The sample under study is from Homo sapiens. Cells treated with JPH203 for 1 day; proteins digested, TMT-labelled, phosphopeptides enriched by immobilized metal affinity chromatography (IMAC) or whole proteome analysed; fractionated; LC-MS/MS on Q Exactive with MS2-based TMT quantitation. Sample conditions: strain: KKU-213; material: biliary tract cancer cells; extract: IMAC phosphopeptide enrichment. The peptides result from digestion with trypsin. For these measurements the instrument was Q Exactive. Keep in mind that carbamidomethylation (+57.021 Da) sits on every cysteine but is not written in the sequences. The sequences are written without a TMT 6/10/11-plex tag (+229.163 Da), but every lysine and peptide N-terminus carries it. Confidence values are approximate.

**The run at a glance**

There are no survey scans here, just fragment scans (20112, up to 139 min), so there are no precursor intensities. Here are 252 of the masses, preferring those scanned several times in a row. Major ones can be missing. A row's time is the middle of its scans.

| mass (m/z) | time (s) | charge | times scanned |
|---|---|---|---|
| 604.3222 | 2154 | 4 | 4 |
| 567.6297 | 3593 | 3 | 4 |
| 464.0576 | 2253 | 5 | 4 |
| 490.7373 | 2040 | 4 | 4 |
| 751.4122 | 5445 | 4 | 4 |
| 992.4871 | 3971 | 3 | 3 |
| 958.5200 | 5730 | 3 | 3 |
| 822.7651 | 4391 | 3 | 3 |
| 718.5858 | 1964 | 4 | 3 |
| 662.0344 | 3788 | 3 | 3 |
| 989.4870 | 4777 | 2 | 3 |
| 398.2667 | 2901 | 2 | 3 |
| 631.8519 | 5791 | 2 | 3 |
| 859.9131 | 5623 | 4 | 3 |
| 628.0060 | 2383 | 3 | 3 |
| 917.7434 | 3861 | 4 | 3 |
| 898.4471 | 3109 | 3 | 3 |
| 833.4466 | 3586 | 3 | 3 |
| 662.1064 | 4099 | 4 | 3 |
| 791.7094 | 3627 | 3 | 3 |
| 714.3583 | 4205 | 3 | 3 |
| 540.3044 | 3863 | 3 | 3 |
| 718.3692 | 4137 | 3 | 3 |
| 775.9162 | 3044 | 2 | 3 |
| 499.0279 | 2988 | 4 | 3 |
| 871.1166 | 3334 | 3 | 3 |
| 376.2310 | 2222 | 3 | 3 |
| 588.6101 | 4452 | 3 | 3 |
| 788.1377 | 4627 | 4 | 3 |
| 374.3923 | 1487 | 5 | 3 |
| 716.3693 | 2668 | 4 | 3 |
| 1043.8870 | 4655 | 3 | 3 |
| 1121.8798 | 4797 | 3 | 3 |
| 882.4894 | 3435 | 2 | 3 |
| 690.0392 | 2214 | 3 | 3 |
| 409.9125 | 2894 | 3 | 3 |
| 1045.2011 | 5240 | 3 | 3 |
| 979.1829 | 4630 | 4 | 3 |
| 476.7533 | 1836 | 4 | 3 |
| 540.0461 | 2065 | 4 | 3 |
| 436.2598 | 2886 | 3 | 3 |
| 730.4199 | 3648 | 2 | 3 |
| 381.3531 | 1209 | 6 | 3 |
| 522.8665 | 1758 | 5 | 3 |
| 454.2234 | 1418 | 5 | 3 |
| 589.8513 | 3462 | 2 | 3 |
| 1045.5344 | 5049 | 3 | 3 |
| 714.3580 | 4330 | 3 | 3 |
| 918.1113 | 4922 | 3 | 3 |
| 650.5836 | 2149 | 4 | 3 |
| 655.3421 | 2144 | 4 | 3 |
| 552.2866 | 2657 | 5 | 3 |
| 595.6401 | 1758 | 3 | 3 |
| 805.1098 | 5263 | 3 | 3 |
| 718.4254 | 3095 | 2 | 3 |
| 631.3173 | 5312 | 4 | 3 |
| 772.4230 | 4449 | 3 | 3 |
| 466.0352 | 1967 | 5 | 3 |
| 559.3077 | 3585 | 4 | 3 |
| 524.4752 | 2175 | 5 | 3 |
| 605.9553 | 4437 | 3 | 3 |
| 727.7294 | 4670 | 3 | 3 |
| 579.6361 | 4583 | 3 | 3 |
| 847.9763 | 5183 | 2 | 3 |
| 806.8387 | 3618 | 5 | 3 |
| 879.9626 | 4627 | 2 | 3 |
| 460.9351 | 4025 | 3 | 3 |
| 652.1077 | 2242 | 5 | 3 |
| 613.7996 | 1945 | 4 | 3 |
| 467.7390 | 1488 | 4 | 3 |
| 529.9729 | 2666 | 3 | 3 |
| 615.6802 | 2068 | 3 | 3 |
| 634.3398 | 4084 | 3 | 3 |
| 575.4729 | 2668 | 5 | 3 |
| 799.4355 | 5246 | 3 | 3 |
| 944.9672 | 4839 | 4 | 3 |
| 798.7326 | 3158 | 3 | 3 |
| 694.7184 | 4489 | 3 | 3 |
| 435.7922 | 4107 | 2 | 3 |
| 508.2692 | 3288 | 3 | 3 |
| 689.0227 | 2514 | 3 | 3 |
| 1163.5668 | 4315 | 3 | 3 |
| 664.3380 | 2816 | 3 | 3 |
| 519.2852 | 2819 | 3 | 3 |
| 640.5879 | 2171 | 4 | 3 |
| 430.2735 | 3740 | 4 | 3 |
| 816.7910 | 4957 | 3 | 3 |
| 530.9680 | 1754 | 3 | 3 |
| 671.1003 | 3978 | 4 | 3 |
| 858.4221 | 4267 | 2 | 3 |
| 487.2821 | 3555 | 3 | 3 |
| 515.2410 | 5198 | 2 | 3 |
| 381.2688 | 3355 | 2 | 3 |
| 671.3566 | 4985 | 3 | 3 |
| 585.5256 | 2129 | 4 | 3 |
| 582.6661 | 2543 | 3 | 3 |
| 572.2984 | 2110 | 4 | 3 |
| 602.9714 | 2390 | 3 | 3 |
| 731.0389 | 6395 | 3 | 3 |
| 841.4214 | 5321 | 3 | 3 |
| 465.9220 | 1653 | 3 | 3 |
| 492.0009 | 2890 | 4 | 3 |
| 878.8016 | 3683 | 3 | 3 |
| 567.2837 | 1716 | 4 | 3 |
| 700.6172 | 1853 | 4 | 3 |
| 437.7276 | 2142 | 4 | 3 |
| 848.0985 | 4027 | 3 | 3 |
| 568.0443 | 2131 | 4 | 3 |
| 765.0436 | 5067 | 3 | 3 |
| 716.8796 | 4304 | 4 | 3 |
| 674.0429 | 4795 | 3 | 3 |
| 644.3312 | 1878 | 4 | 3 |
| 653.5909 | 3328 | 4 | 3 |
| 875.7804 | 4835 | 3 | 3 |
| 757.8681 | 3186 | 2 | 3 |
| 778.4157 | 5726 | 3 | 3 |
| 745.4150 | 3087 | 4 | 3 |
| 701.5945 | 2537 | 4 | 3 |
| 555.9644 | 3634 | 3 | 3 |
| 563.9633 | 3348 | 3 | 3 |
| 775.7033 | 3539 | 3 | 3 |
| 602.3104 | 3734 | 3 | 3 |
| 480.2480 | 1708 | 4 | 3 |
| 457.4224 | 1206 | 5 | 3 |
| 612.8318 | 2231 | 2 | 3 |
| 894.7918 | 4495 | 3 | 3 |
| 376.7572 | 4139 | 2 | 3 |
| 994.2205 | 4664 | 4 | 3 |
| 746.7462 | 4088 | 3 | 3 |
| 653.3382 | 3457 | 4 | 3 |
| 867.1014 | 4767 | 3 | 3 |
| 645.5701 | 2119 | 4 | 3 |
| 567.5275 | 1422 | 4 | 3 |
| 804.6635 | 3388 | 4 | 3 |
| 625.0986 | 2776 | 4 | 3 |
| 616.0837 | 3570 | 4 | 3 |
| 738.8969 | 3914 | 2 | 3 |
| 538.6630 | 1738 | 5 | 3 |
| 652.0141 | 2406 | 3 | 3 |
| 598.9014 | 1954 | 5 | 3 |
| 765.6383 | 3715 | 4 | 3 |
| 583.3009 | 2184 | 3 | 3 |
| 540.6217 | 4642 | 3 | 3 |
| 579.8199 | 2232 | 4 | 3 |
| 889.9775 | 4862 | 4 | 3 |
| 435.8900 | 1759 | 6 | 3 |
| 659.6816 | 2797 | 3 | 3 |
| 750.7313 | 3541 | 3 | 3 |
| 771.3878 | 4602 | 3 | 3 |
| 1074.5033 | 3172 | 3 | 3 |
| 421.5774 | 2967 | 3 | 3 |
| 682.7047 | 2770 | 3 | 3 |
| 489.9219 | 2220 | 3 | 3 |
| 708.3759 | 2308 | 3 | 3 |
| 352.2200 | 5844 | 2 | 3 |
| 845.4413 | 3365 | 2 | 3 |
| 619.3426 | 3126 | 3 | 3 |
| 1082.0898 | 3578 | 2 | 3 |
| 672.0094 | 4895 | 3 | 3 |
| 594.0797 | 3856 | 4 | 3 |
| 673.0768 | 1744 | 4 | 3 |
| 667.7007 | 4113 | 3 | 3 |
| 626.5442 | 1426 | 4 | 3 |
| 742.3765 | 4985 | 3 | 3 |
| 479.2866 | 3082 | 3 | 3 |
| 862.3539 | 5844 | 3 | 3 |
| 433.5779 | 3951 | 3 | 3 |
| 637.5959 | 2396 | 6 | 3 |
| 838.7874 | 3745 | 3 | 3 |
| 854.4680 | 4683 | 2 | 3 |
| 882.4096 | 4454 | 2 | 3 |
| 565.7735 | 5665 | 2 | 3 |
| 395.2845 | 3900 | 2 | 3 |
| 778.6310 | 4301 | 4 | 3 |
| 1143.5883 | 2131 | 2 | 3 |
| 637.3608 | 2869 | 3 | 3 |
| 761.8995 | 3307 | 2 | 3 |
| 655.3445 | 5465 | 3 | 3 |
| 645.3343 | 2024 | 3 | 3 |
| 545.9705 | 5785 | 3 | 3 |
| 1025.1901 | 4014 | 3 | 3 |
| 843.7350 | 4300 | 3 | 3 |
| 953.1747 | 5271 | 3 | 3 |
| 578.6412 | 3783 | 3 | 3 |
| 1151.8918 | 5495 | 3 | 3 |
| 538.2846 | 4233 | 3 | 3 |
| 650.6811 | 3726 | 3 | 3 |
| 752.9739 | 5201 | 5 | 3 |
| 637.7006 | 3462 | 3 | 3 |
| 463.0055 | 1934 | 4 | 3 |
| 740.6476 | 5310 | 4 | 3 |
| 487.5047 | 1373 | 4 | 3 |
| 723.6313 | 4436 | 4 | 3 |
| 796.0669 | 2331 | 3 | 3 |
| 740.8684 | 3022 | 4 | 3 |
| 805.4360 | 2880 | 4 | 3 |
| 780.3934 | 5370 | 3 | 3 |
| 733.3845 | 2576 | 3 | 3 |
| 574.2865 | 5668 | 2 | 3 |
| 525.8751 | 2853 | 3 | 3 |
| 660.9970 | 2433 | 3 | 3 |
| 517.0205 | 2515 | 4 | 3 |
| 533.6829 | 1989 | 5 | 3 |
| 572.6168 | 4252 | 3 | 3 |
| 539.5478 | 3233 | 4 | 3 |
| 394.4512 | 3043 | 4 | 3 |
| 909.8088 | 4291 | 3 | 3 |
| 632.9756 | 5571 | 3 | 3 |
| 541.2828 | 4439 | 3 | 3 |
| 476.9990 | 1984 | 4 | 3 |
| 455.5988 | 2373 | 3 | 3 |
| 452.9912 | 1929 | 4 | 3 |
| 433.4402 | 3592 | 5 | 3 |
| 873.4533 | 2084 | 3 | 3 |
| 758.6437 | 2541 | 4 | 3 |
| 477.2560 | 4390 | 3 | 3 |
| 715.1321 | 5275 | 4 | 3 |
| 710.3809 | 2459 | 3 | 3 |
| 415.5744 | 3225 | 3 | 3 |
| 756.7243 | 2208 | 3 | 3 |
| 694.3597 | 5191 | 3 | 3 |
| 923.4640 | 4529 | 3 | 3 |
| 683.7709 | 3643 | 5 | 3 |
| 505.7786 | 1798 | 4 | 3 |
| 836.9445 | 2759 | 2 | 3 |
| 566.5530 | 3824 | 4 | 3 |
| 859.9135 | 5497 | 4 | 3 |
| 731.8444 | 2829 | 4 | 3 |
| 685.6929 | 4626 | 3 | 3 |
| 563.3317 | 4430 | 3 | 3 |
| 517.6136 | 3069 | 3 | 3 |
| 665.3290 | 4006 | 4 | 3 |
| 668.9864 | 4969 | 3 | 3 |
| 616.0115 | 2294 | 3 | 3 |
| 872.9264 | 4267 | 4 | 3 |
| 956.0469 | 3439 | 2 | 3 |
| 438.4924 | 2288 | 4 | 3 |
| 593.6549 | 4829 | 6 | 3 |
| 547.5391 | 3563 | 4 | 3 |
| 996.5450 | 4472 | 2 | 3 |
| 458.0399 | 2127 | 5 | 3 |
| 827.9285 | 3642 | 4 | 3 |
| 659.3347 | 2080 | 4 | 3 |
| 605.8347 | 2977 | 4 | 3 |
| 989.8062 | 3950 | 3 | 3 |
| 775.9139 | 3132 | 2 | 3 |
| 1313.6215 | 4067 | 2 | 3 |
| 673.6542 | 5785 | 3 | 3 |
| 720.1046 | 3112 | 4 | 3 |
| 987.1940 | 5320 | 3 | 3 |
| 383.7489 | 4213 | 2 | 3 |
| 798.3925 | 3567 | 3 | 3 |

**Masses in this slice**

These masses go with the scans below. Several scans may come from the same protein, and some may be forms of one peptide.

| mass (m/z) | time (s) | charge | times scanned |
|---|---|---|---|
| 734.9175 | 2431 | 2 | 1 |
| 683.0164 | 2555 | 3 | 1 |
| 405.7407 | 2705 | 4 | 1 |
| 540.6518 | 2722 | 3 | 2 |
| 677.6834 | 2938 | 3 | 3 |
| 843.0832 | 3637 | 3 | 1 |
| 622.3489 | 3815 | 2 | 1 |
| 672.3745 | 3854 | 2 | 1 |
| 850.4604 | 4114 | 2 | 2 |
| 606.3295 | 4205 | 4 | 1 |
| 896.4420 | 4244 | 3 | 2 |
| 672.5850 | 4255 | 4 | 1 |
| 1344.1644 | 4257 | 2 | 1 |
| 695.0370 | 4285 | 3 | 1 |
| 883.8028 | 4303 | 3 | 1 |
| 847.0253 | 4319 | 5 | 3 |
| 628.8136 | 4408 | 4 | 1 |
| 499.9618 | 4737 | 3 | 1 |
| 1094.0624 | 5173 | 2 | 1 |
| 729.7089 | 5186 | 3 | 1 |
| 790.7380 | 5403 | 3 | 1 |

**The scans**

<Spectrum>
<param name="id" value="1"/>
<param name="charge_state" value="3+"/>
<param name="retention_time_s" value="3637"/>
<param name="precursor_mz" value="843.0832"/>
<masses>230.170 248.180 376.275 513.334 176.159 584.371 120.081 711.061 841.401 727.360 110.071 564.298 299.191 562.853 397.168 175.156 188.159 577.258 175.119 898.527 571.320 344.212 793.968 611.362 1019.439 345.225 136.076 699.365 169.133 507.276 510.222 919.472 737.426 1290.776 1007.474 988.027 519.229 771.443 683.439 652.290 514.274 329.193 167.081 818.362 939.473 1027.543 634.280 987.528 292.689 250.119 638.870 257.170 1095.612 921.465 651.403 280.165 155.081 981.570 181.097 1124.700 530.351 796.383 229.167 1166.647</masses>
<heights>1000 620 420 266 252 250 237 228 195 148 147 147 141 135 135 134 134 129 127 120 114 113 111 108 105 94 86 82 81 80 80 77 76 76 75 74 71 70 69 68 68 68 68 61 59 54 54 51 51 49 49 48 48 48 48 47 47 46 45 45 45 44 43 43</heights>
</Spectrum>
Marked peaks: 230.170 -> whole tag, 376.275 -> y1, 513.334 -> y2, 584.371 -> y3, 120.081 -> imm F, 110.071 -> imm H, 397.168 -> b1, 577.258 -> b3-H2O, 898.527 -> y7, 1019.439 -> b8-H2O, 683.439 -> y4, 652.290 -> b4, 818.362 -> b6-H2O, 939.473 -> b8-H3PO4, 634.280 -> b4-H2O, 292.689 -> y3^2, 257.170 -> y2^2, 1095.612 -> y9-CH4SO, 981.570 -> y8-CH4SO, 1166.647 -> y10-CH4SO
ID: S[+79.9663]PTGPSNSFLANM[+15.9949]GGTVAHK
How sure: fairly high
Source protein: Splicing factor 45 (RBM17, Q96I25)

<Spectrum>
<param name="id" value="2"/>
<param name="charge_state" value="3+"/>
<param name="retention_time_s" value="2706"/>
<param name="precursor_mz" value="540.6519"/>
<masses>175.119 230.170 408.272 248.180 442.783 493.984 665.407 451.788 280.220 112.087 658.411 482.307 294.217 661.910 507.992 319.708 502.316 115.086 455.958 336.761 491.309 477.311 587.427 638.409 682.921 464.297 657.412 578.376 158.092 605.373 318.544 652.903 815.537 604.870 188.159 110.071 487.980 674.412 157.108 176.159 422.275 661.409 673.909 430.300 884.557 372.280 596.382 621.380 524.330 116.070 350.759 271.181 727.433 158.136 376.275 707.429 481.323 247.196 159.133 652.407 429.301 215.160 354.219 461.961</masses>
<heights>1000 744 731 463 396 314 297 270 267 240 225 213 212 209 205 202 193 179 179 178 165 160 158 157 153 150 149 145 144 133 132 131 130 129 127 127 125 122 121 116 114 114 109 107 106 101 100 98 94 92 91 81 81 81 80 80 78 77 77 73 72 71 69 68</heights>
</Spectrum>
Marked peaks: 175.119 -> y1, 230.170 -> whole tag, 408.272 -> b3^2, 442.783 -> b4-H3PO4^2, 112.087 -> imm R-NH3, 294.217 -> b1^2, 507.992 -> prec-H3PO4^3, 319.708 -> y5^2, 491.309 -> b5-H3PO4^2, 587.427 -> b1, 638.409 -> y5, 464.297 -> PPIR internal, 158.092 -> y1-NH3, 815.537 -> b3, 157.108 -> y1-H2O, 884.557 -> b4-H3PO4, 596.382 -> b7-H3PO4^2, 621.380 -> y5-NH3, 524.330 -> y4-NH3, 350.759 -> b2^2, 271.181 -> y4^2, 707.429 -> y6-H3PO4, 354.219 -> y6-H3PO4^2
ID: KIDS[+79.9663]PPIRR
How sure: high
Source protein: SLIT-ROBO Rho GTPase-activating protein 1 (SRGAP1, Q7Z6B7)

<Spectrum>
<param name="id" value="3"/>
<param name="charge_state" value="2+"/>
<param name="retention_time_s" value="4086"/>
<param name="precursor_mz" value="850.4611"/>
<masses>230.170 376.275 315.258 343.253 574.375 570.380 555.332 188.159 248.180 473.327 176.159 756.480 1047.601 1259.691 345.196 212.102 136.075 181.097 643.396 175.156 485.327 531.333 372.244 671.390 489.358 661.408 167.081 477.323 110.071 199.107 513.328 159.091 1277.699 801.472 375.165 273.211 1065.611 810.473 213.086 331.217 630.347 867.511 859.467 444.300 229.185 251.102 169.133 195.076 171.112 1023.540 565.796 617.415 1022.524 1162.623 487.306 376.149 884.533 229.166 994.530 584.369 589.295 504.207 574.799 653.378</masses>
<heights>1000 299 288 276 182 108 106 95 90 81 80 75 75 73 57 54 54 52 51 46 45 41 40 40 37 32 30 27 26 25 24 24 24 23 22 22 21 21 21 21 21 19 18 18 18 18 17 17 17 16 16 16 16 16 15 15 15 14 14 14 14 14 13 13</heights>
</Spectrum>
Marked peaks: 230.170 -> whole tag, 376.275 -> y1, 315.258 -> a1, 343.253 -> b1, 574.375 -> y3, 756.480 -> y5-H3PO4, 1047.601 -> y7-H3PO4, 136.075 -> imm Y, 643.396 -> y4-H3PO4, 477.323 -> y2, 375.165 -> PNY internal, 884.533 -> y6-H3PO4
ID: IPNYQLS[+79.9663]PTK at M+1
How sure: medium
Source protein: Nibrin (NBN, O60934), if the peptide is right

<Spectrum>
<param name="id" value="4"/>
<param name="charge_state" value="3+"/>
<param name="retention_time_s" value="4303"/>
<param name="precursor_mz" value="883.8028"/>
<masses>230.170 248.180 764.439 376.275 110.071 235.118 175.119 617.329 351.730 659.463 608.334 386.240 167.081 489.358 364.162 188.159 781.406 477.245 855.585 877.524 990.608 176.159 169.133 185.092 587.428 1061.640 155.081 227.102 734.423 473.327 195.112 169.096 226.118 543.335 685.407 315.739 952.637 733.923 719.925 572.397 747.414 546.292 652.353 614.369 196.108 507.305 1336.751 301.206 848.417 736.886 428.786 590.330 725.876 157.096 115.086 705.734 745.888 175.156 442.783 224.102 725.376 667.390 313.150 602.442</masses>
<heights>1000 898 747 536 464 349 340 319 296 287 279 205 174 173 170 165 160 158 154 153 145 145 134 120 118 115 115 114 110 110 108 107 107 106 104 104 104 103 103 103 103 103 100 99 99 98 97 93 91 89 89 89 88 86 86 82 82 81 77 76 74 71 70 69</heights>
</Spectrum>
Marked peaks: 230.170 -> whole tag, 764.439 -> y6, 110.071 -> imm H, 175.119 -> y1, 351.730 -> b2^2, 608.334 -> b7-H3PO4^2, 386.240 -> b3-H3PO4^2, 364.162 -> PHE internal, 781.406 -> b11-H3PO4^2, 477.245 -> IPHE internal, 877.524 -> y7, 990.608 -> y8, 587.428 -> b1, 1061.640 -> y9, 747.414 -> y6-NH3, 507.305 -> b5-H3PO4^2, 1336.751 -> y12, 590.330 -> PHELI internal, 745.888 -> b10-H3PO4^2, 442.783 -> b4-H3PO4^2, 667.390 -> y5
ID: KDS[+79.9663]LESDSSTAIIPHELIR
How sure: high
Source protein: Suppressor of fused homolog (SUFU, Q9UMX1)

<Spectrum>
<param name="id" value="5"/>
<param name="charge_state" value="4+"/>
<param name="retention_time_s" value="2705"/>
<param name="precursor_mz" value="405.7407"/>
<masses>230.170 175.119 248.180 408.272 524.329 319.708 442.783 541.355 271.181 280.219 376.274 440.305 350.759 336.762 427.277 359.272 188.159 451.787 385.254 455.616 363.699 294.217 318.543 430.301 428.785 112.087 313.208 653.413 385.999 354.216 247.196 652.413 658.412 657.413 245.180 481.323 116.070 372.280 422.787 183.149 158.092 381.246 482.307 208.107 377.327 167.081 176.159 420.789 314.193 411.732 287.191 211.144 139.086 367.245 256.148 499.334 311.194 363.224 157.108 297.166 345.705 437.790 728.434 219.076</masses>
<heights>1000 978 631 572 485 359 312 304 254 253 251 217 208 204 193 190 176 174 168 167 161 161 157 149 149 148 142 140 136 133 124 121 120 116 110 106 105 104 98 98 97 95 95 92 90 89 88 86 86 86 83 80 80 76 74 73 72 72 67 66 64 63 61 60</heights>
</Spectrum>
Same neutral mass as scan 2, in a different charge state and at about the same time. The peaks in common include scan 2's b1^2, b2^2, b3^2, y1, y4^2 and y5^2.
Marked peaks: 230.170 -> whole tag, 175.119 -> y1, 408.272 -> b3^2, 524.329 -> y4-NH3, 319.708 -> y5^2, 442.783 -> b4-H3PO4^2, 541.355 -> y4, 271.181 -> y4^2, 350.759 -> b2^2, 427.277 -> y3-NH3, 294.217 -> b1^2, 112.087 -> imm R-NH3, 313.208 -> y2-H2O, 354.216 -> y6-H3PO4^2, 158.092 -> y1-NH3, 381.246 -> prec-H3PO4^4, 314.193 -> y2-NH3, 411.732 -> y7-H3PO4^2, 367.245 -> PIR internal, 311.194 -> y5-NH3^2, 157.108 -> y1-H2O
ID: KIDS[+79.9663]PPIRR
How sure: high
Source protein: SLIT-ROBO Rho GTPase-activating protein 1 (SRGAP1, Q7Z6B7)

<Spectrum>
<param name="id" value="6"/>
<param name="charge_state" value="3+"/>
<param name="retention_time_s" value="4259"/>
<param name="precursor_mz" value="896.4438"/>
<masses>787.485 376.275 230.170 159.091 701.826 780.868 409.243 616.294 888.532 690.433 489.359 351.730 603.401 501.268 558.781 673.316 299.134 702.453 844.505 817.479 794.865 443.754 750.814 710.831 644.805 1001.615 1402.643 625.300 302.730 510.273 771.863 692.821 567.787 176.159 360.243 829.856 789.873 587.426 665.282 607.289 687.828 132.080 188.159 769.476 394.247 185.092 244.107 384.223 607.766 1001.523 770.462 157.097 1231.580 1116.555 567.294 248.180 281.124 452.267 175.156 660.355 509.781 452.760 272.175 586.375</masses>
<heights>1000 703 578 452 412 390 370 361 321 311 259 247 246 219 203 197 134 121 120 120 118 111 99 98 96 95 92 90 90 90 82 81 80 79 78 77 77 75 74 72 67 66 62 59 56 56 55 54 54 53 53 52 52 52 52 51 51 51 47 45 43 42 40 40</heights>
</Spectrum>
Marked peaks: 787.485 -> y5, 376.275 -> y1, 230.170 -> whole tag, 159.091 -> imm W, 701.826 -> b10-H3PO4^2, 409.243 -> b3^2, 616.294 -> b7-H3PO4^2, 888.532 -> y6, 690.433 -> y4, 489.359 -> y2, 351.730 -> b2^2, 603.401 -> y3, 501.268 -> b5-H3PO4^2, 558.781 -> b6-H3PO4^2, 673.316 -> b9-H3PO4^2, 299.134 -> PSN internal, 702.453 -> b2, 817.479 -> b3, 794.865 -> b11-H3PO4^2, 443.754 -> b4-H3PO4^2, 750.814 -> b10^2, 644.805 -> b8-H3PO4^2, 1001.615 -> y7, 1402.643 -> b10-H3PO4, 587.426 -> b1, 665.282 -> b7^2, 769.476 -> y5-H2O, 394.247 -> y5^2, 185.092 -> PS internal, 244.107 -> GW internal, 607.766 -> b6^2, 1001.523 -> b5-H3PO4, 770.462 -> y5-NH3, 157.097 -> PS-CO internal, 1231.580 -> b7-H3PO4, 1116.555 -> b6-H3PO4, 281.124 -> PSN-H2O internal, 586.375 -> y3-NH3
ID: KDDS[+79.9663]DDDGGGWITPSNIK
How sure: high
Source protein: RNA-binding protein NOB1 (NOB1, Q9ULX3)

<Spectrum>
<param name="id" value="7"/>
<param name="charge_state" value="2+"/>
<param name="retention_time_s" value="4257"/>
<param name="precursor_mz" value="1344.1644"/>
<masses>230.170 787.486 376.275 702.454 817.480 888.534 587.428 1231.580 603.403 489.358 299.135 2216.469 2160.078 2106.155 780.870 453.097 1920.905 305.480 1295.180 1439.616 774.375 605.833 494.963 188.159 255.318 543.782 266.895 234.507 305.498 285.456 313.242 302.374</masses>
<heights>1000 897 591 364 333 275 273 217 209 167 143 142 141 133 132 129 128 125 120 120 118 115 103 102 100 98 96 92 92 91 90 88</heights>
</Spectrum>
Same neutral mass as scan 6, in a different charge state and at about the same time. The peaks in common include that scan's b1, b2, b3, y1, y2, y3, y5 and y6.
Marked peaks: 230.170 -> whole tag, 787.486 -> y5, 376.275 -> y1, 702.454 -> b2, 817.480 -> b3, 888.534 -> y6, 587.428 -> b1, 1231.580 -> b7-H3PO4, 603.403 -> y3, 489.358 -> y2, 299.135 -> PSN internal, 1295.180 -> prec-H3PO4^2
ID: KDDS[+79.9663]DDDGGGWITPSNIK
How sure: high
Source protein: RNA-binding protein NOB1 (NOB1, Q9ULX3)

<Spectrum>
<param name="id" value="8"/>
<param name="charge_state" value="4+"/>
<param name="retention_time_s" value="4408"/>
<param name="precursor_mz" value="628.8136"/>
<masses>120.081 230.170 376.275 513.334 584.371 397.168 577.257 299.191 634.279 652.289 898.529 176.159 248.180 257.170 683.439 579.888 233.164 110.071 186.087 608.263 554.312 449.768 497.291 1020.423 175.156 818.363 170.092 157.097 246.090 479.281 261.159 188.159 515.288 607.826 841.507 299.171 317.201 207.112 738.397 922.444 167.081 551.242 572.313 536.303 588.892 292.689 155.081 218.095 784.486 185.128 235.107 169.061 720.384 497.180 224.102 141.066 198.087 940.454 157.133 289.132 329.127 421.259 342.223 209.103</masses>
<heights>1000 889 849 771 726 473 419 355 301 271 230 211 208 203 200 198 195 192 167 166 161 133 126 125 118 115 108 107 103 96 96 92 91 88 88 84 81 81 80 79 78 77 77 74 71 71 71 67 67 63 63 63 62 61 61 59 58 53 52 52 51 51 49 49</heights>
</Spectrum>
Compared with scan 1, this peptide measures about 15.00 Da lighter. Shared peaks include that scan's b4, y1, y2, y2^2, y3, y3^2, y4 and y7.
Marked peaks: 120.081 -> imm F, 230.170 -> whole tag, 376.275 -> y1, 513.334 -> y2, 584.371 -> y3, 397.168 -> b1, 577.257 -> b3-H2O, 634.279 -> b4-H2O, 652.289 -> b4, 898.529 -> y7, 257.170 -> y2^2, 683.439 -> y4, 233.164 -> FL-CO internal, 110.071 -> imm H, 186.087 -> AN internal, 554.312 -> b4-H3PO4, 449.768 -> y7^2, 497.291 -> b3-H3PO4, 1020.423 -> b8-H2O, 818.363 -> b6-H2O, 246.090 -> NM internal, 261.159 -> FL internal, 515.288 -> y8^2, 607.826 -> y10^2, 841.507 -> y6, 299.171 -> LAN internal, 207.112 -> SF-CO internal, 738.397 -> b6-H3PO4, 572.313 -> y9^2, 292.689 -> y3^2, 155.081 -> GP internal, 218.095 -> NM-CO internal, 784.486 -> y5, 185.128 -> LA internal, 235.107 -> SF internal, 940.454 -> b8-H3PO4, 157.133 -> LA-CO internal, 421.259 -> y6^2, 342.223 -> y4^2, 209.103 -> AH internal
ID: S[+79.9663]PTGPSN[+0.9840]SFLANMGGTVAHK
How sure: fairly high
Not ruled out: S[+79.9663]PTGPSNSFLANMGGTVAHK at M+1 (very low)
Source protein: Splicing factor 45 (RBM17, Q96I25)

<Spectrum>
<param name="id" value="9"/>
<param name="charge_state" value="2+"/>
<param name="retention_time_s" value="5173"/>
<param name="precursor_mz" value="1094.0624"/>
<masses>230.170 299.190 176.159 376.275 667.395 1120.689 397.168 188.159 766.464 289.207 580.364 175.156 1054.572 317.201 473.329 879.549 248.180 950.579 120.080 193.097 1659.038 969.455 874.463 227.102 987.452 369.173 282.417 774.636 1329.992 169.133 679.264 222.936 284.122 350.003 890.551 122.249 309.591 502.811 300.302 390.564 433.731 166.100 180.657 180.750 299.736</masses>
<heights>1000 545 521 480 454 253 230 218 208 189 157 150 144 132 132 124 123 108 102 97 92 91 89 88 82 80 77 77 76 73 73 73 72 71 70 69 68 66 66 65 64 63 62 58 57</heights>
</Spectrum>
Marked peaks: 230.170 -> whole tag, 376.275 -> y1, 667.395 -> y4, 1120.689 -> y9, 397.168 -> b1, 766.464 -> y5, 580.364 -> y3, 879.549 -> y6, 950.579 -> y7, 120.080 -> imm F, 369.173 -> a1
ID: S[+79.9663]PGGGSEAN[+0.9840]GLALVSGFK
How sure: fairly high
Not ruled out: S[+79.9663]PGGGSEANGLALVSGFK at M+1 (very low)
Source protein: Tight junction protein ZO-3 (TJP3, O95049)

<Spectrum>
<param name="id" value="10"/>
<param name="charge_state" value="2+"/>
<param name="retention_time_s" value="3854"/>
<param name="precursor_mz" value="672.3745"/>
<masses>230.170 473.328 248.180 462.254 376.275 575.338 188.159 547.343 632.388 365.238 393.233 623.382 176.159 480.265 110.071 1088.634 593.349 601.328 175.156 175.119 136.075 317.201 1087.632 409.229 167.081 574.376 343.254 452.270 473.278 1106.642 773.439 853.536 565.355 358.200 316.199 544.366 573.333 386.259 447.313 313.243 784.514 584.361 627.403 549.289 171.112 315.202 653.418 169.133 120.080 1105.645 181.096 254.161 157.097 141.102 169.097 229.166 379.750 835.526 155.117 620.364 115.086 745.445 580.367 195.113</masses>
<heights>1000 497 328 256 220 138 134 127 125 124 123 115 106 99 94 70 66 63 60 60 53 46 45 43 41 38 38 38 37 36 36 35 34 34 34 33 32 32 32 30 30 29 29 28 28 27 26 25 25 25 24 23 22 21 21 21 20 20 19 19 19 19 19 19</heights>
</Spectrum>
Marked peaks: 230.170 -> whole tag, 473.328 -> y2, 462.254 -> b2-H2O, 376.275 -> y1, 575.338 -> b3-H2O, 365.238 -> a1, 393.233 -> b1, 623.382 -> prec-H3PO4^2, 480.265 -> b2, 593.349 -> b3, 136.075 -> imm Y, 452.270 -> a2, 773.439 -> b5-H3PO4, 853.536 -> y6-H3PO4, 565.355 -> a3, 653.418 -> y4-H3PO4
ID: YSLPT[+79.9663]PK
How sure: low
Not ruled out: YS[+79.9663]LPTPK (very low)
Source protein: RNA-binding protein NOB1 (NOB1, Q9ULX3), if the peptide is right

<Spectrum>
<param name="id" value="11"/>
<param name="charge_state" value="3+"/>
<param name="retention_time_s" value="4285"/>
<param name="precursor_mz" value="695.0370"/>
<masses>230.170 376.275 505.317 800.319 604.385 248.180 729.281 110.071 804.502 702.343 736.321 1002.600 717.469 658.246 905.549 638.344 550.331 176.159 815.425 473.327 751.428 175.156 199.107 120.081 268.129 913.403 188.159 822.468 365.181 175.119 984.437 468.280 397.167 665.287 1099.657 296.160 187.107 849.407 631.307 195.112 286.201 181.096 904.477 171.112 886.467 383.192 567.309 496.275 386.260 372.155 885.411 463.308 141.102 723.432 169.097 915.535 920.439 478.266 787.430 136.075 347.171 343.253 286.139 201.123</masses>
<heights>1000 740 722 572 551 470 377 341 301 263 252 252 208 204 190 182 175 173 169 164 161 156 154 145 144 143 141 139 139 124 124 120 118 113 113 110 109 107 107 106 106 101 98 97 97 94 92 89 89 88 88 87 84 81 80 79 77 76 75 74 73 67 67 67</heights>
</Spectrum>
Marked peaks: 230.170 -> whole tag, 376.275 -> y1, 505.317 -> y2, 800.319 -> b6, 604.385 -> y3, 729.281 -> b5, 804.502 -> y5, 702.343 -> b6-H3PO4, 736.321 -> b6-CH4SO, 1002.600 -> y7, 717.469 -> y4, 658.246 -> b4, 905.549 -> y6, 550.331 -> y8^2, 815.425 -> b7-H3PO4, 199.107 -> PT internal, 268.129 -> PTS-H2O internal, 913.403 -> b7, 984.437 -> b8, 397.167 -> b1, 665.287 -> b5-CH4SO, 1099.657 -> y8, 296.160 -> PPT internal, 849.407 -> b7-CH4SO, 631.307 -> b5-H3PO4, 195.112 -> PP internal, 181.096 -> PT-H2O internal, 171.112 -> PT-CO internal, 886.467 -> b8-H3PO4, 383.192 -> PPTS internal, 496.275 -> PPTSL internal, 885.411 -> a7, 141.102 -> AP-CO internal, 169.097 -> AP internal, 920.439 -> b8-CH4SO, 286.139 -> PTS internal, 201.123 -> SL internal
ID: S[+79.9663]M[+15.9949]GGAAIAPPTSLVEK
How sure: high
Source protein: Splicing factor 45 (RBM17, Q96I25)

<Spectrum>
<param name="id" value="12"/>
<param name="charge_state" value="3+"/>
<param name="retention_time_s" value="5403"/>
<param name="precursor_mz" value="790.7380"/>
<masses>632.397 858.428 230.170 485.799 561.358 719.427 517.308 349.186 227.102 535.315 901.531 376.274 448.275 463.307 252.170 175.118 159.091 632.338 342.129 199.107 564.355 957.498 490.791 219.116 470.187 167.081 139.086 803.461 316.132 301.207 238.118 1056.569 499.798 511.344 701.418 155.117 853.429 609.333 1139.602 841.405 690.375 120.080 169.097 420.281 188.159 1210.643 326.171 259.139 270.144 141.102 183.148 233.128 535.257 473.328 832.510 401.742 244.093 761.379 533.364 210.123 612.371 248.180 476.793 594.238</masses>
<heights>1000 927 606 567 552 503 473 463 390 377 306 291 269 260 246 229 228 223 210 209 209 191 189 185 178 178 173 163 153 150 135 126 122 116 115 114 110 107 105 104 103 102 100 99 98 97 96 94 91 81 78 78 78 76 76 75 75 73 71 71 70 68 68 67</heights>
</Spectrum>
Marked peaks: 632.397 -> b4, 858.428 -> y7, 230.170 -> whole tag, 561.358 -> b3, 719.427 -> b5, 517.308 -> y4, 227.102 -> PE internal, 901.531 -> b7-H3PO4, 448.275 -> b2, 175.118 -> y1, 632.338 -> y5, 342.129 -> PED internal, 199.107 -> PE-CO internal, 957.498 -> y8, 470.187 -> PEDQ internal, 316.132 -> PAM[+15.9949] internal, 301.207 -> b1, 1056.569 -> y9, 701.418 -> b5-H2O, 1139.602 -> y10-CH4SO, 841.405 -> y7-NH3, 120.080 -> imm F, 169.097 -> PA internal, 420.281 -> a2, 1210.643 -> y11-CH4SO, 326.171 -> VPE internal, 259.139 -> y2-NH3, 141.102 -> PA-CO internal, 832.510 -> b6, 244.093 -> DQ internal, 761.379 -> y6, 533.364 -> a3
ID: AFLASLS[+79.9663]PAM[+15.9949]VVPEDQLTR
How sure: high
Source protein: DNA replication factor Cdt1 (CDT1, Q9H211)

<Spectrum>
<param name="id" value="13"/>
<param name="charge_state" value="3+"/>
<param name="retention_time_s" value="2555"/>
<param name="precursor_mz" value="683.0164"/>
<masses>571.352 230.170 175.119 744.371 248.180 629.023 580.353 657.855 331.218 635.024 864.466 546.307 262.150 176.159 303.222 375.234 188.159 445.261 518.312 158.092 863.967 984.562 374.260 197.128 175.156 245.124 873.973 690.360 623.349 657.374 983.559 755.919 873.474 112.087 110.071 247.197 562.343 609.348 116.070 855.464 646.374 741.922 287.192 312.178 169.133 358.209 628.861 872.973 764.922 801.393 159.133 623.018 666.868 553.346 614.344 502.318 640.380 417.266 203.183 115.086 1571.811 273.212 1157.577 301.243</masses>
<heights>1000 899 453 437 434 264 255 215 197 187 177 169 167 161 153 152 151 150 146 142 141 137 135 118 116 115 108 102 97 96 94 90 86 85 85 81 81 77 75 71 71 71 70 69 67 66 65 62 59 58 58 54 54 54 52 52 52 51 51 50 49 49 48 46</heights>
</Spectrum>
Marked peaks: 571.352 -> y5, 230.170 -> whole tag, 175.119 -> y1, 331.218 -> b1, 546.307 -> b3, 262.150 -> y2, 303.222 -> a1, 375.234 -> y3, 445.261 -> b2, 518.312 -> a3, 158.092 -> y1-NH3, 245.124 -> y2-NH3, 112.087 -> imm R-NH3, 358.209 -> y3-NH3, 801.393 -> y12^2, 553.346 -> y5-H2O, 502.318 -> GSK internal, 640.380 -> y6-H3PO4, 417.266 -> a2
ID: TNTM[+15.9949]NGSKS[+79.9663]PVISR at M+1
How sure: medium
Not ruled out: TNTM[+15.9949]N[+0.9840]GS[+79.9663]KSPVISR (very low)
Source protein: Protein enabled homolog (ENAH, Q8N8S7), if the peptide is right

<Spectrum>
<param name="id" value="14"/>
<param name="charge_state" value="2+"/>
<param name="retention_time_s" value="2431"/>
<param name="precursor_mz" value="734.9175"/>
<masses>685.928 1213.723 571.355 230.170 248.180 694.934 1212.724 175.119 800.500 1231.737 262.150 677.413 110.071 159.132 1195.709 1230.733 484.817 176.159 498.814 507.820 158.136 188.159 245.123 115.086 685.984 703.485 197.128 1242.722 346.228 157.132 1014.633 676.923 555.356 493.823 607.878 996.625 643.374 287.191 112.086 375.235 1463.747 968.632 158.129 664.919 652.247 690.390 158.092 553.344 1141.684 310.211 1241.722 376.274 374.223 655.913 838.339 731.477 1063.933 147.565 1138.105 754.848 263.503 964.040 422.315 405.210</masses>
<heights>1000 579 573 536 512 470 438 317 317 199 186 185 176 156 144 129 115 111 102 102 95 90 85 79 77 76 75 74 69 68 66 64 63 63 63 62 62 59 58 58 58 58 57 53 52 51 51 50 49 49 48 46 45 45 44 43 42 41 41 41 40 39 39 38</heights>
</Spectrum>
Marked peaks: 685.928 -> prec-H3PO4^2, 571.355 -> y5, 230.170 -> whole tag, 175.119 -> y1, 800.500 -> b4-H3PO4, 262.150 -> y2, 498.814 -> b6-H3PO4^2, 245.123 -> y2-NH3, 703.485 -> a3, 346.228 -> a2, 555.356 -> b7-H3PO4^2, 996.625 -> b6-H3PO4, 287.191 -> b1, 112.086 -> imm R-NH3, 375.235 -> y3, 158.092 -> y1-NH3, 553.344 -> y5-H2O, 310.211 -> PVI internal, 374.223 -> b2, 731.477 -> b3
ID: GSKS[+79.9663]PVISR
How sure: high
Source protein: Protein enabled homolog (ENAH, Q8N8S7)

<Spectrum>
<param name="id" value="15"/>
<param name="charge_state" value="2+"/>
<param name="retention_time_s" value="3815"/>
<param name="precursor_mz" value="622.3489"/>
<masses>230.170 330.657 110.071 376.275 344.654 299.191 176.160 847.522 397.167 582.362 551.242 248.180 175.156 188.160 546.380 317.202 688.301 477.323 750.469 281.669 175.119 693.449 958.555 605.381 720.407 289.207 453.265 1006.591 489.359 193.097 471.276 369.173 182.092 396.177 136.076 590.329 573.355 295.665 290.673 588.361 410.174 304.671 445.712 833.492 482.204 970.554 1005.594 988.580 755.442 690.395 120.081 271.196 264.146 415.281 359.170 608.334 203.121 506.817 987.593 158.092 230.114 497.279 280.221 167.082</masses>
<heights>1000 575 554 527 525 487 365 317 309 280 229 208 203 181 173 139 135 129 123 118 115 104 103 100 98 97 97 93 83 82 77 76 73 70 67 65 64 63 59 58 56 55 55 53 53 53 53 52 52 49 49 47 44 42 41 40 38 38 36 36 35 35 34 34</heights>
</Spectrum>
Marked peaks: 230.170 -> whole tag, 376.275 -> y1, 847.522 -> y6, 397.167 -> b1, 551.242 -> b3, 546.380 -> y3, 750.469 -> y5, 693.449 -> y4, 453.265 -> b3-H3PO4, 489.359 -> y2, 369.173 -> a1, 573.355 -> prec-H3PO4^2, 120.081 -> imm F, 359.170 -> PGFG internal
ID: S[+79.9663]PGFGIK
How sure: high
Source protein: Pre-mRNA-processing factor 40 homolog B (PRPF40B, Q6NWY9)

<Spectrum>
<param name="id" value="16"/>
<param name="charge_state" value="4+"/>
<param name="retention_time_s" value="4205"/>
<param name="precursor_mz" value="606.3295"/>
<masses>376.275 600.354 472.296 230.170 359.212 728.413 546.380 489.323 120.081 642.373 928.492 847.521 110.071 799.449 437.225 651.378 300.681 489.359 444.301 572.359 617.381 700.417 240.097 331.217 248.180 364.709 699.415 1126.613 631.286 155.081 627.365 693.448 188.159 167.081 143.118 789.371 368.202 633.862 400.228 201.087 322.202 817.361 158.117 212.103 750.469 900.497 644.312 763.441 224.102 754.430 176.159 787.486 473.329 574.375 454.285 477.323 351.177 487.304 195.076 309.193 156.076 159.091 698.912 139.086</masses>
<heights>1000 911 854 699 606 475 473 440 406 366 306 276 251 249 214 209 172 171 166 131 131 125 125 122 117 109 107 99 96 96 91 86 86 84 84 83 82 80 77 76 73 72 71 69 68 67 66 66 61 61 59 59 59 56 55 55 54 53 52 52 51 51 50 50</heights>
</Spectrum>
Compared with scan 15, the neutral mass is about 1178.61 Da heavier. Recurring here: that scan's y1, y2, y3, y4, y5 and y6.
Marked peaks: 376.275 -> y1, 600.354 -> b3, 472.296 -> b2, 230.170 -> whole tag, 359.212 -> b1, 728.413 -> b4, 546.380 -> y3, 120.081 -> imm F, 642.373 -> y10-H3PO4^2, 928.492 -> b6, 847.521 -> y6, 799.449 -> b5, 489.359 -> y2, 444.301 -> a2, 572.359 -> a3, 700.417 -> a4, 331.217 -> a1, 155.081 -> PG internal, 693.448 -> y4, 368.202 -> PNR internal, 201.087 -> AE internal, 212.103 -> PN internal, 750.469 -> y5, 900.497 -> a6, 763.441 -> y12-H3PO4^2, 454.285 -> b2-H2O, 698.912 -> y11-H3PO4^2
ID: ELQQAELPNRS[+79.9663]PGFGIK
How sure: high
Source protein: Pre-mRNA-processing factor 40 homolog B (PRPF40B, Q6NWY9)

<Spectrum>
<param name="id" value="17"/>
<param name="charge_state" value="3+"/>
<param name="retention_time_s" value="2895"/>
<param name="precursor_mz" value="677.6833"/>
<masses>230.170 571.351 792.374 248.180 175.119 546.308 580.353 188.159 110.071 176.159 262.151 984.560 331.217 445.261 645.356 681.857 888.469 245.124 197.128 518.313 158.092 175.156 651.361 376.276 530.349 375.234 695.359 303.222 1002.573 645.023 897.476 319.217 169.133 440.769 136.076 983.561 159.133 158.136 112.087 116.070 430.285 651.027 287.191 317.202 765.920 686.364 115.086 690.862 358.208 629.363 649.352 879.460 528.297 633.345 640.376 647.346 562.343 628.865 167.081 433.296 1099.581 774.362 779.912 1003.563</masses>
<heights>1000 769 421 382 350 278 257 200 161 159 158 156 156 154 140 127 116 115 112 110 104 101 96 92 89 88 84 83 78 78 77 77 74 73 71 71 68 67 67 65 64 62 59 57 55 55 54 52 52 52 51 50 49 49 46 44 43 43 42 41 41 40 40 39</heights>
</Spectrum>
Against scan 14, this peptide measures about 562.21 Da heavier. Shared peaks include scan 14's y1, y2, y3 and y5.
Marked peaks: 230.170 -> whole tag, 571.351 -> y5, 175.119 -> y1, 580.353 -> y9^2, 262.151 -> y2, 331.217 -> b1, 445.261 -> b2, 645.356 -> prec-H3PO4^3 13C, 681.857 -> b9-H3PO4^2, 245.124 -> y2-NH3, 158.092 -> y1-NH3, 375.234 -> y3, 303.222 -> a1, 645.023 -> prec-H3PO4^3, 112.087 -> imm R-NH3, 358.208 -> y3-NH3, 629.363 -> y10-H2O^2 13C, 528.297 -> b3-H3PO4, 640.376 -> y6-H2O, 628.865 -> y10-H2O^2, 774.362 -> b5-H3PO4, 779.912 -> b11-H3PO4^2
ID: TNT[+79.9663]MN[+0.9840]GSKSPVISR
How sure: medium
Not ruled out: TNTMNGSKS[+79.9663]PVISR at M+1 (very low)
Source protein: Protein enabled homolog (ENAH, Q8N8S7)

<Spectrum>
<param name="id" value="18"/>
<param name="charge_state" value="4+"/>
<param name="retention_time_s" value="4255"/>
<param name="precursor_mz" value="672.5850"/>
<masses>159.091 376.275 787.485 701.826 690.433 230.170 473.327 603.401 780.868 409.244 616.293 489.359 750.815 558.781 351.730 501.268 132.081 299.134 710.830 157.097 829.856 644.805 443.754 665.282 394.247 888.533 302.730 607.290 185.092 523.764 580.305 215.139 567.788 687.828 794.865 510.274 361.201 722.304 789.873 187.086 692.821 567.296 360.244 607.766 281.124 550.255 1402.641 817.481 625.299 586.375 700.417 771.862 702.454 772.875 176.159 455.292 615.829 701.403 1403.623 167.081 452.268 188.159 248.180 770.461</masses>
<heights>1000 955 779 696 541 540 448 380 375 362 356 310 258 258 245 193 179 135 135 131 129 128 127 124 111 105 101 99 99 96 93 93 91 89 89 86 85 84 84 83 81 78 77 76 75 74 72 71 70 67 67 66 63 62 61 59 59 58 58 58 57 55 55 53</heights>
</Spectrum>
Same neutral mass as scan 6, at another charge and at about the same time. Shared peaks include that scan's b10^2, y1, y2, y3, y4, y5, y5^2 and y6.
Marked peaks: 159.091 -> imm W, 376.275 -> y1, 787.485 -> y5, 701.826 -> b10-H3PO4^2, 690.433 -> y4, 230.170 -> whole tag, 603.401 -> y3, 409.244 -> b3^2, 616.293 -> b7-H3PO4^2, 489.359 -> y2, 750.815 -> b10^2, 558.781 -> b6-H3PO4^2, 351.730 -> b2^2, 501.268 -> b5-H3PO4^2, 299.134 -> PSN internal, 157.097 -> PS-CO internal, 644.805 -> b8-H3PO4^2, 443.754 -> b4-H3PO4^2, 665.282 -> b7^2, 394.247 -> y5^2, 888.533 -> y6, 185.092 -> PS internal, 215.139 -> IT internal, 794.865 -> b11-H3PO4^2, 722.304 -> b9^2, 607.766 -> b6^2, 281.124 -> PSN-H2O internal, 550.255 -> b5^2, 1402.641 -> b10-H3PO4, 817.481 -> b3, 586.375 -> y3-NH3, 702.454 -> b2, 167.081 -> PS-H2O internal, 770.461 -> y5-NH3
ID: KDDS[+79.9663]DDDGGGWITPSNIK
How sure: high
Source protein: RNA-binding protein NOB1 (NOB1, Q9ULX3)

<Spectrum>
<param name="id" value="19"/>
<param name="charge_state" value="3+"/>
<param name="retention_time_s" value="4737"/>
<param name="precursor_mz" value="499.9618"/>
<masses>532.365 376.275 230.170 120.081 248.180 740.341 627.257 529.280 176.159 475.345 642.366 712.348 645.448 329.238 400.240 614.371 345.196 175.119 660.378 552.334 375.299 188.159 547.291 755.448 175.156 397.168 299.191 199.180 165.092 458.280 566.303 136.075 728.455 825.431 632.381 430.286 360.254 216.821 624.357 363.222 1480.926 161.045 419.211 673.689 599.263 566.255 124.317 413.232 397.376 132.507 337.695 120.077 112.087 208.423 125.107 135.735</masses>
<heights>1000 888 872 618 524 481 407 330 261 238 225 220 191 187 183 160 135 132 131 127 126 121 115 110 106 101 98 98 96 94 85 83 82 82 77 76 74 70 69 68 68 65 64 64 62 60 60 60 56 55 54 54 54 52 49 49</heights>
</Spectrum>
Marked peaks: 532.365 -> y3, 376.275 -> y1, 230.170 -> whole tag, 740.341 -> b4, 627.257 -> b3, 529.280 -> b3-H3PO4, 475.345 -> y2, 642.366 -> b4-H3PO4, 712.348 -> a4, 645.448 -> y4, 400.240 -> b2-H3PO4, 755.448 -> b5-H3PO4, 397.168 -> b1, 599.263 -> a3
ID: S[+79.9663]TELLLGVK
How sure: fairly high
Not ruled out: ST[+79.9663]ELLLGVK (very low)
Source protein: Rapamycin-insensitive companion of mTOR (RICTOR, Q6R327)

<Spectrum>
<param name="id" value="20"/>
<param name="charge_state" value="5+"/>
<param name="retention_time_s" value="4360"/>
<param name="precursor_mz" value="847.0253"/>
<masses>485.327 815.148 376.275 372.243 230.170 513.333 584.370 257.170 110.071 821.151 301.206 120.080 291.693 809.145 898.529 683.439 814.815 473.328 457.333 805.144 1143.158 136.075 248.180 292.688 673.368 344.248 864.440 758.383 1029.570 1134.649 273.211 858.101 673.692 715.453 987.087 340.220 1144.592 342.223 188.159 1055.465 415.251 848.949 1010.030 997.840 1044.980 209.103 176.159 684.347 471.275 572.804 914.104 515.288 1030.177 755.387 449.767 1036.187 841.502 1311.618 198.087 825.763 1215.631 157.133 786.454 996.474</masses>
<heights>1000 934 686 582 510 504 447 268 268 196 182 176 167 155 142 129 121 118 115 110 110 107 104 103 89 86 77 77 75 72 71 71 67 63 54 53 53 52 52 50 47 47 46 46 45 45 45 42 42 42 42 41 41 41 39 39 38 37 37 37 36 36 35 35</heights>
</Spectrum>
Compared with scan 8, the neutral mass is about 1718.86 Da heavier. Shared peaks include scan 8's y3, y3^2, y4, y4^2, y6, y7, y7^2 and y8^2.
Marked peaks: 485.327 -> b3, 376.275 -> y1, 372.243 -> b2, 230.170 -> whole tag, 513.333 -> y2, 584.370 -> y3, 257.170 -> y2^2, 110.071 -> imm H, 301.206 -> b1, 120.080 -> imm F, 898.529 -> y7, 683.439 -> y4, 457.333 -> a3, 136.075 -> imm Y, 292.688 -> y3^2, 344.248 -> a2, 1029.570 -> y8, 273.211 -> a1, 1144.592 -> y9, 342.223 -> y4^2, 209.103 -> AH internal, 572.804 -> y9^2, 515.288 -> y8^2, 449.767 -> y7^2, 841.502 -> y6, 1215.631 -> y10
ID: AAIPPPVY[+79.9663]EEQDRPRSPTGPSNSFLAN[+0.9840]MGGTVAHK
How sure: fairly high
Source protein: Splicing factor 45 (RBM17, Q96I25)

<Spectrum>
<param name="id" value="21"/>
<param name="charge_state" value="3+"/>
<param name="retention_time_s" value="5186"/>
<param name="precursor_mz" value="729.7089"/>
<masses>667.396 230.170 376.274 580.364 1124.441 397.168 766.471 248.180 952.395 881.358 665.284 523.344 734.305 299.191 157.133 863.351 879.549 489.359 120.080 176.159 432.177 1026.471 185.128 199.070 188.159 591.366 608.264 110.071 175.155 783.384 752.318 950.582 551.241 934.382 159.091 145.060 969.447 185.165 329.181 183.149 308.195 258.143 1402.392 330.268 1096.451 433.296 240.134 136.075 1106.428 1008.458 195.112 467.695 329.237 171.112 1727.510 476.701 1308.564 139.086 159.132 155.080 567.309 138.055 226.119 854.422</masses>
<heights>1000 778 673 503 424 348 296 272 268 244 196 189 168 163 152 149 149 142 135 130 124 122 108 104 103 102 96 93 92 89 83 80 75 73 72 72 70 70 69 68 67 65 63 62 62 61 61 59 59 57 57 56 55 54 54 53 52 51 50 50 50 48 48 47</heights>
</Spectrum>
Same neutral mass as scan 9, in a different charge state and at about the same time. Shared peaks include that scan's b1, y1, y3, y4, y5, y6 and y7.
Marked peaks: 667.396 -> y4, 230.170 -> whole tag, 376.274 -> y1, 580.364 -> y3, 1124.441 -> b10, 397.168 -> b1, 766.471 -> y5, 952.395 -> b8, 881.358 -> b7, 665.284 -> b5, 523.344 -> y2, 734.305 -> b6-H2O, 157.133 -> LA-CO internal, 863.351 -> b7-H2O, 879.549 -> y6, 120.080 -> imm F, 1026.471 -> b10-H3PO4, 185.128 -> LA internal, 608.264 -> b4, 783.384 -> b7-H3PO4, 752.318 -> b6, 950.582 -> y7, 551.241 -> b3, 934.382 -> b8-H2O, 145.060 -> GS internal, 969.447 -> b9-H3PO4, 1096.451 -> a10, 1106.428 -> b10-H2O, 171.112 -> GL internal, 1308.564 -> b12, 155.080 -> PG internal, 567.309 -> b5-H3PO4, 854.422 -> b8-H3PO4
ID: S[+79.9663]PGGGSEAN[+0.9840]GLALVSGFK
How sure: fairly high
Source protein: Tight junction protein ZO-3 (TJP3, O95049)

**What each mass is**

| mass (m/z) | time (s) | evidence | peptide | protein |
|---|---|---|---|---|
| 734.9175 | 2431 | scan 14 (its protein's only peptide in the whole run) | GSKS[+79.9663]PVISR | ENAH (rests on one peptide) |
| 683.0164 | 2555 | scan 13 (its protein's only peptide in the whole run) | TNTM[+15.9949]NGSKS[+79.9663]PVISR at M+1 (uncertain) | ENAH, if the peptide is right (rests on one peptide) |
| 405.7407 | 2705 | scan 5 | KIDS[+79.9663]PPIRR | SRGAP1 |
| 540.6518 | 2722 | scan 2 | KIDS[+79.9663]PPIRR | SRGAP1 |
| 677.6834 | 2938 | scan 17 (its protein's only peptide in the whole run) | TNT[+79.9663]MN[+0.9840]GSKSPVISR (modification uncertain) | ENAH (rests on one peptide) |
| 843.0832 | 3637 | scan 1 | S[+79.9663]PTGPSNSFLANM[+15.9949]GGTVAHK | RBM17 |
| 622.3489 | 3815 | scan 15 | S[+79.9663]PGFGIK | PRPF40B |
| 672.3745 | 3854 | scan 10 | YSLPT[+79.9663]PK (only a guess) | NOB1, if the peptide is right |
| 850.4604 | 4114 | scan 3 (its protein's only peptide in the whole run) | IPNYQLS[+79.9663]PTK at M+1 (uncertain) | NBN, if the peptide is right (rests on one peptide) |
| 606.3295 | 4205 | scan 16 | ELQQAELPNRS[+79.9663]PGFGIK | PRPF40B |
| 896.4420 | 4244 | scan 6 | KDDS[+79.9663]DDDGGGWITPSNIK | NOB1 |
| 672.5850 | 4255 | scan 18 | KDDS[+79.9663]DDDGGGWITPSNIK | NOB1 |
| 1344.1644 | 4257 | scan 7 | KDDS[+79.9663]DDDGGGWITPSNIK | NOB1 |
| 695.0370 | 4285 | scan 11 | S[+79.9663]M[+15.9949]GGAAIAPPTSLVEK | RBM17 |
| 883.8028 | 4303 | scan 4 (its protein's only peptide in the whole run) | KDS[+79.9663]LESDSSTAIIPHELIR | SUFU (rests on one peptide) |
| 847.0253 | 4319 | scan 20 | AAIPPPVY[+79.9663]EEQDRPRSPTGPSNSFLAN[+0.9840]MGGTVAHK | RBM17 |
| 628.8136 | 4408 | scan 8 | S[+79.9663]PTGPSN[+0.9840]SFLANMGGTVAHK | RBM17 |
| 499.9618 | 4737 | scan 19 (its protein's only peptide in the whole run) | S[+79.9663]TELLLGVK (site uncertain) | RICTOR (rests on one peptide) |
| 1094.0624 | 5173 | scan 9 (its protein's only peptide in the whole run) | S[+79.9663]PGGGSEAN[+0.9840]GLALVSGFK | TJP3 (rests on one peptide) |
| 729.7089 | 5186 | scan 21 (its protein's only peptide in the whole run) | S[+79.9663]PGGGSEAN[+0.9840]GLALVSGFK | TJP3 (rests on one peptide) |
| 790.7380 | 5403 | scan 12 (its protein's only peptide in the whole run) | AFLASLS[+79.9663]PAM[+15.9949]VVPEDQLTR | CDT1 (rests on one peptide) |

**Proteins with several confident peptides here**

- Scans 1, 8, 11 and 20: 3 peptides of Splicing factor 45 (RBM17, Q96I25). These scans cover residues 169-184 and 207-241 of its 401 residues.
- Scans 14 and 17: 2 peptides of Protein enabled homolog (ENAH, Q8N8S7). These scans cover residues 500-513 of its 591 residues. Scan 13 may belong here too.
- Scans 15 and 16: 2 peptides of Pre-mRNA-processing factor 40 homolog B (PRPF40B, Q6NWY9). These scans cover residues 822-838 of its 871 residues.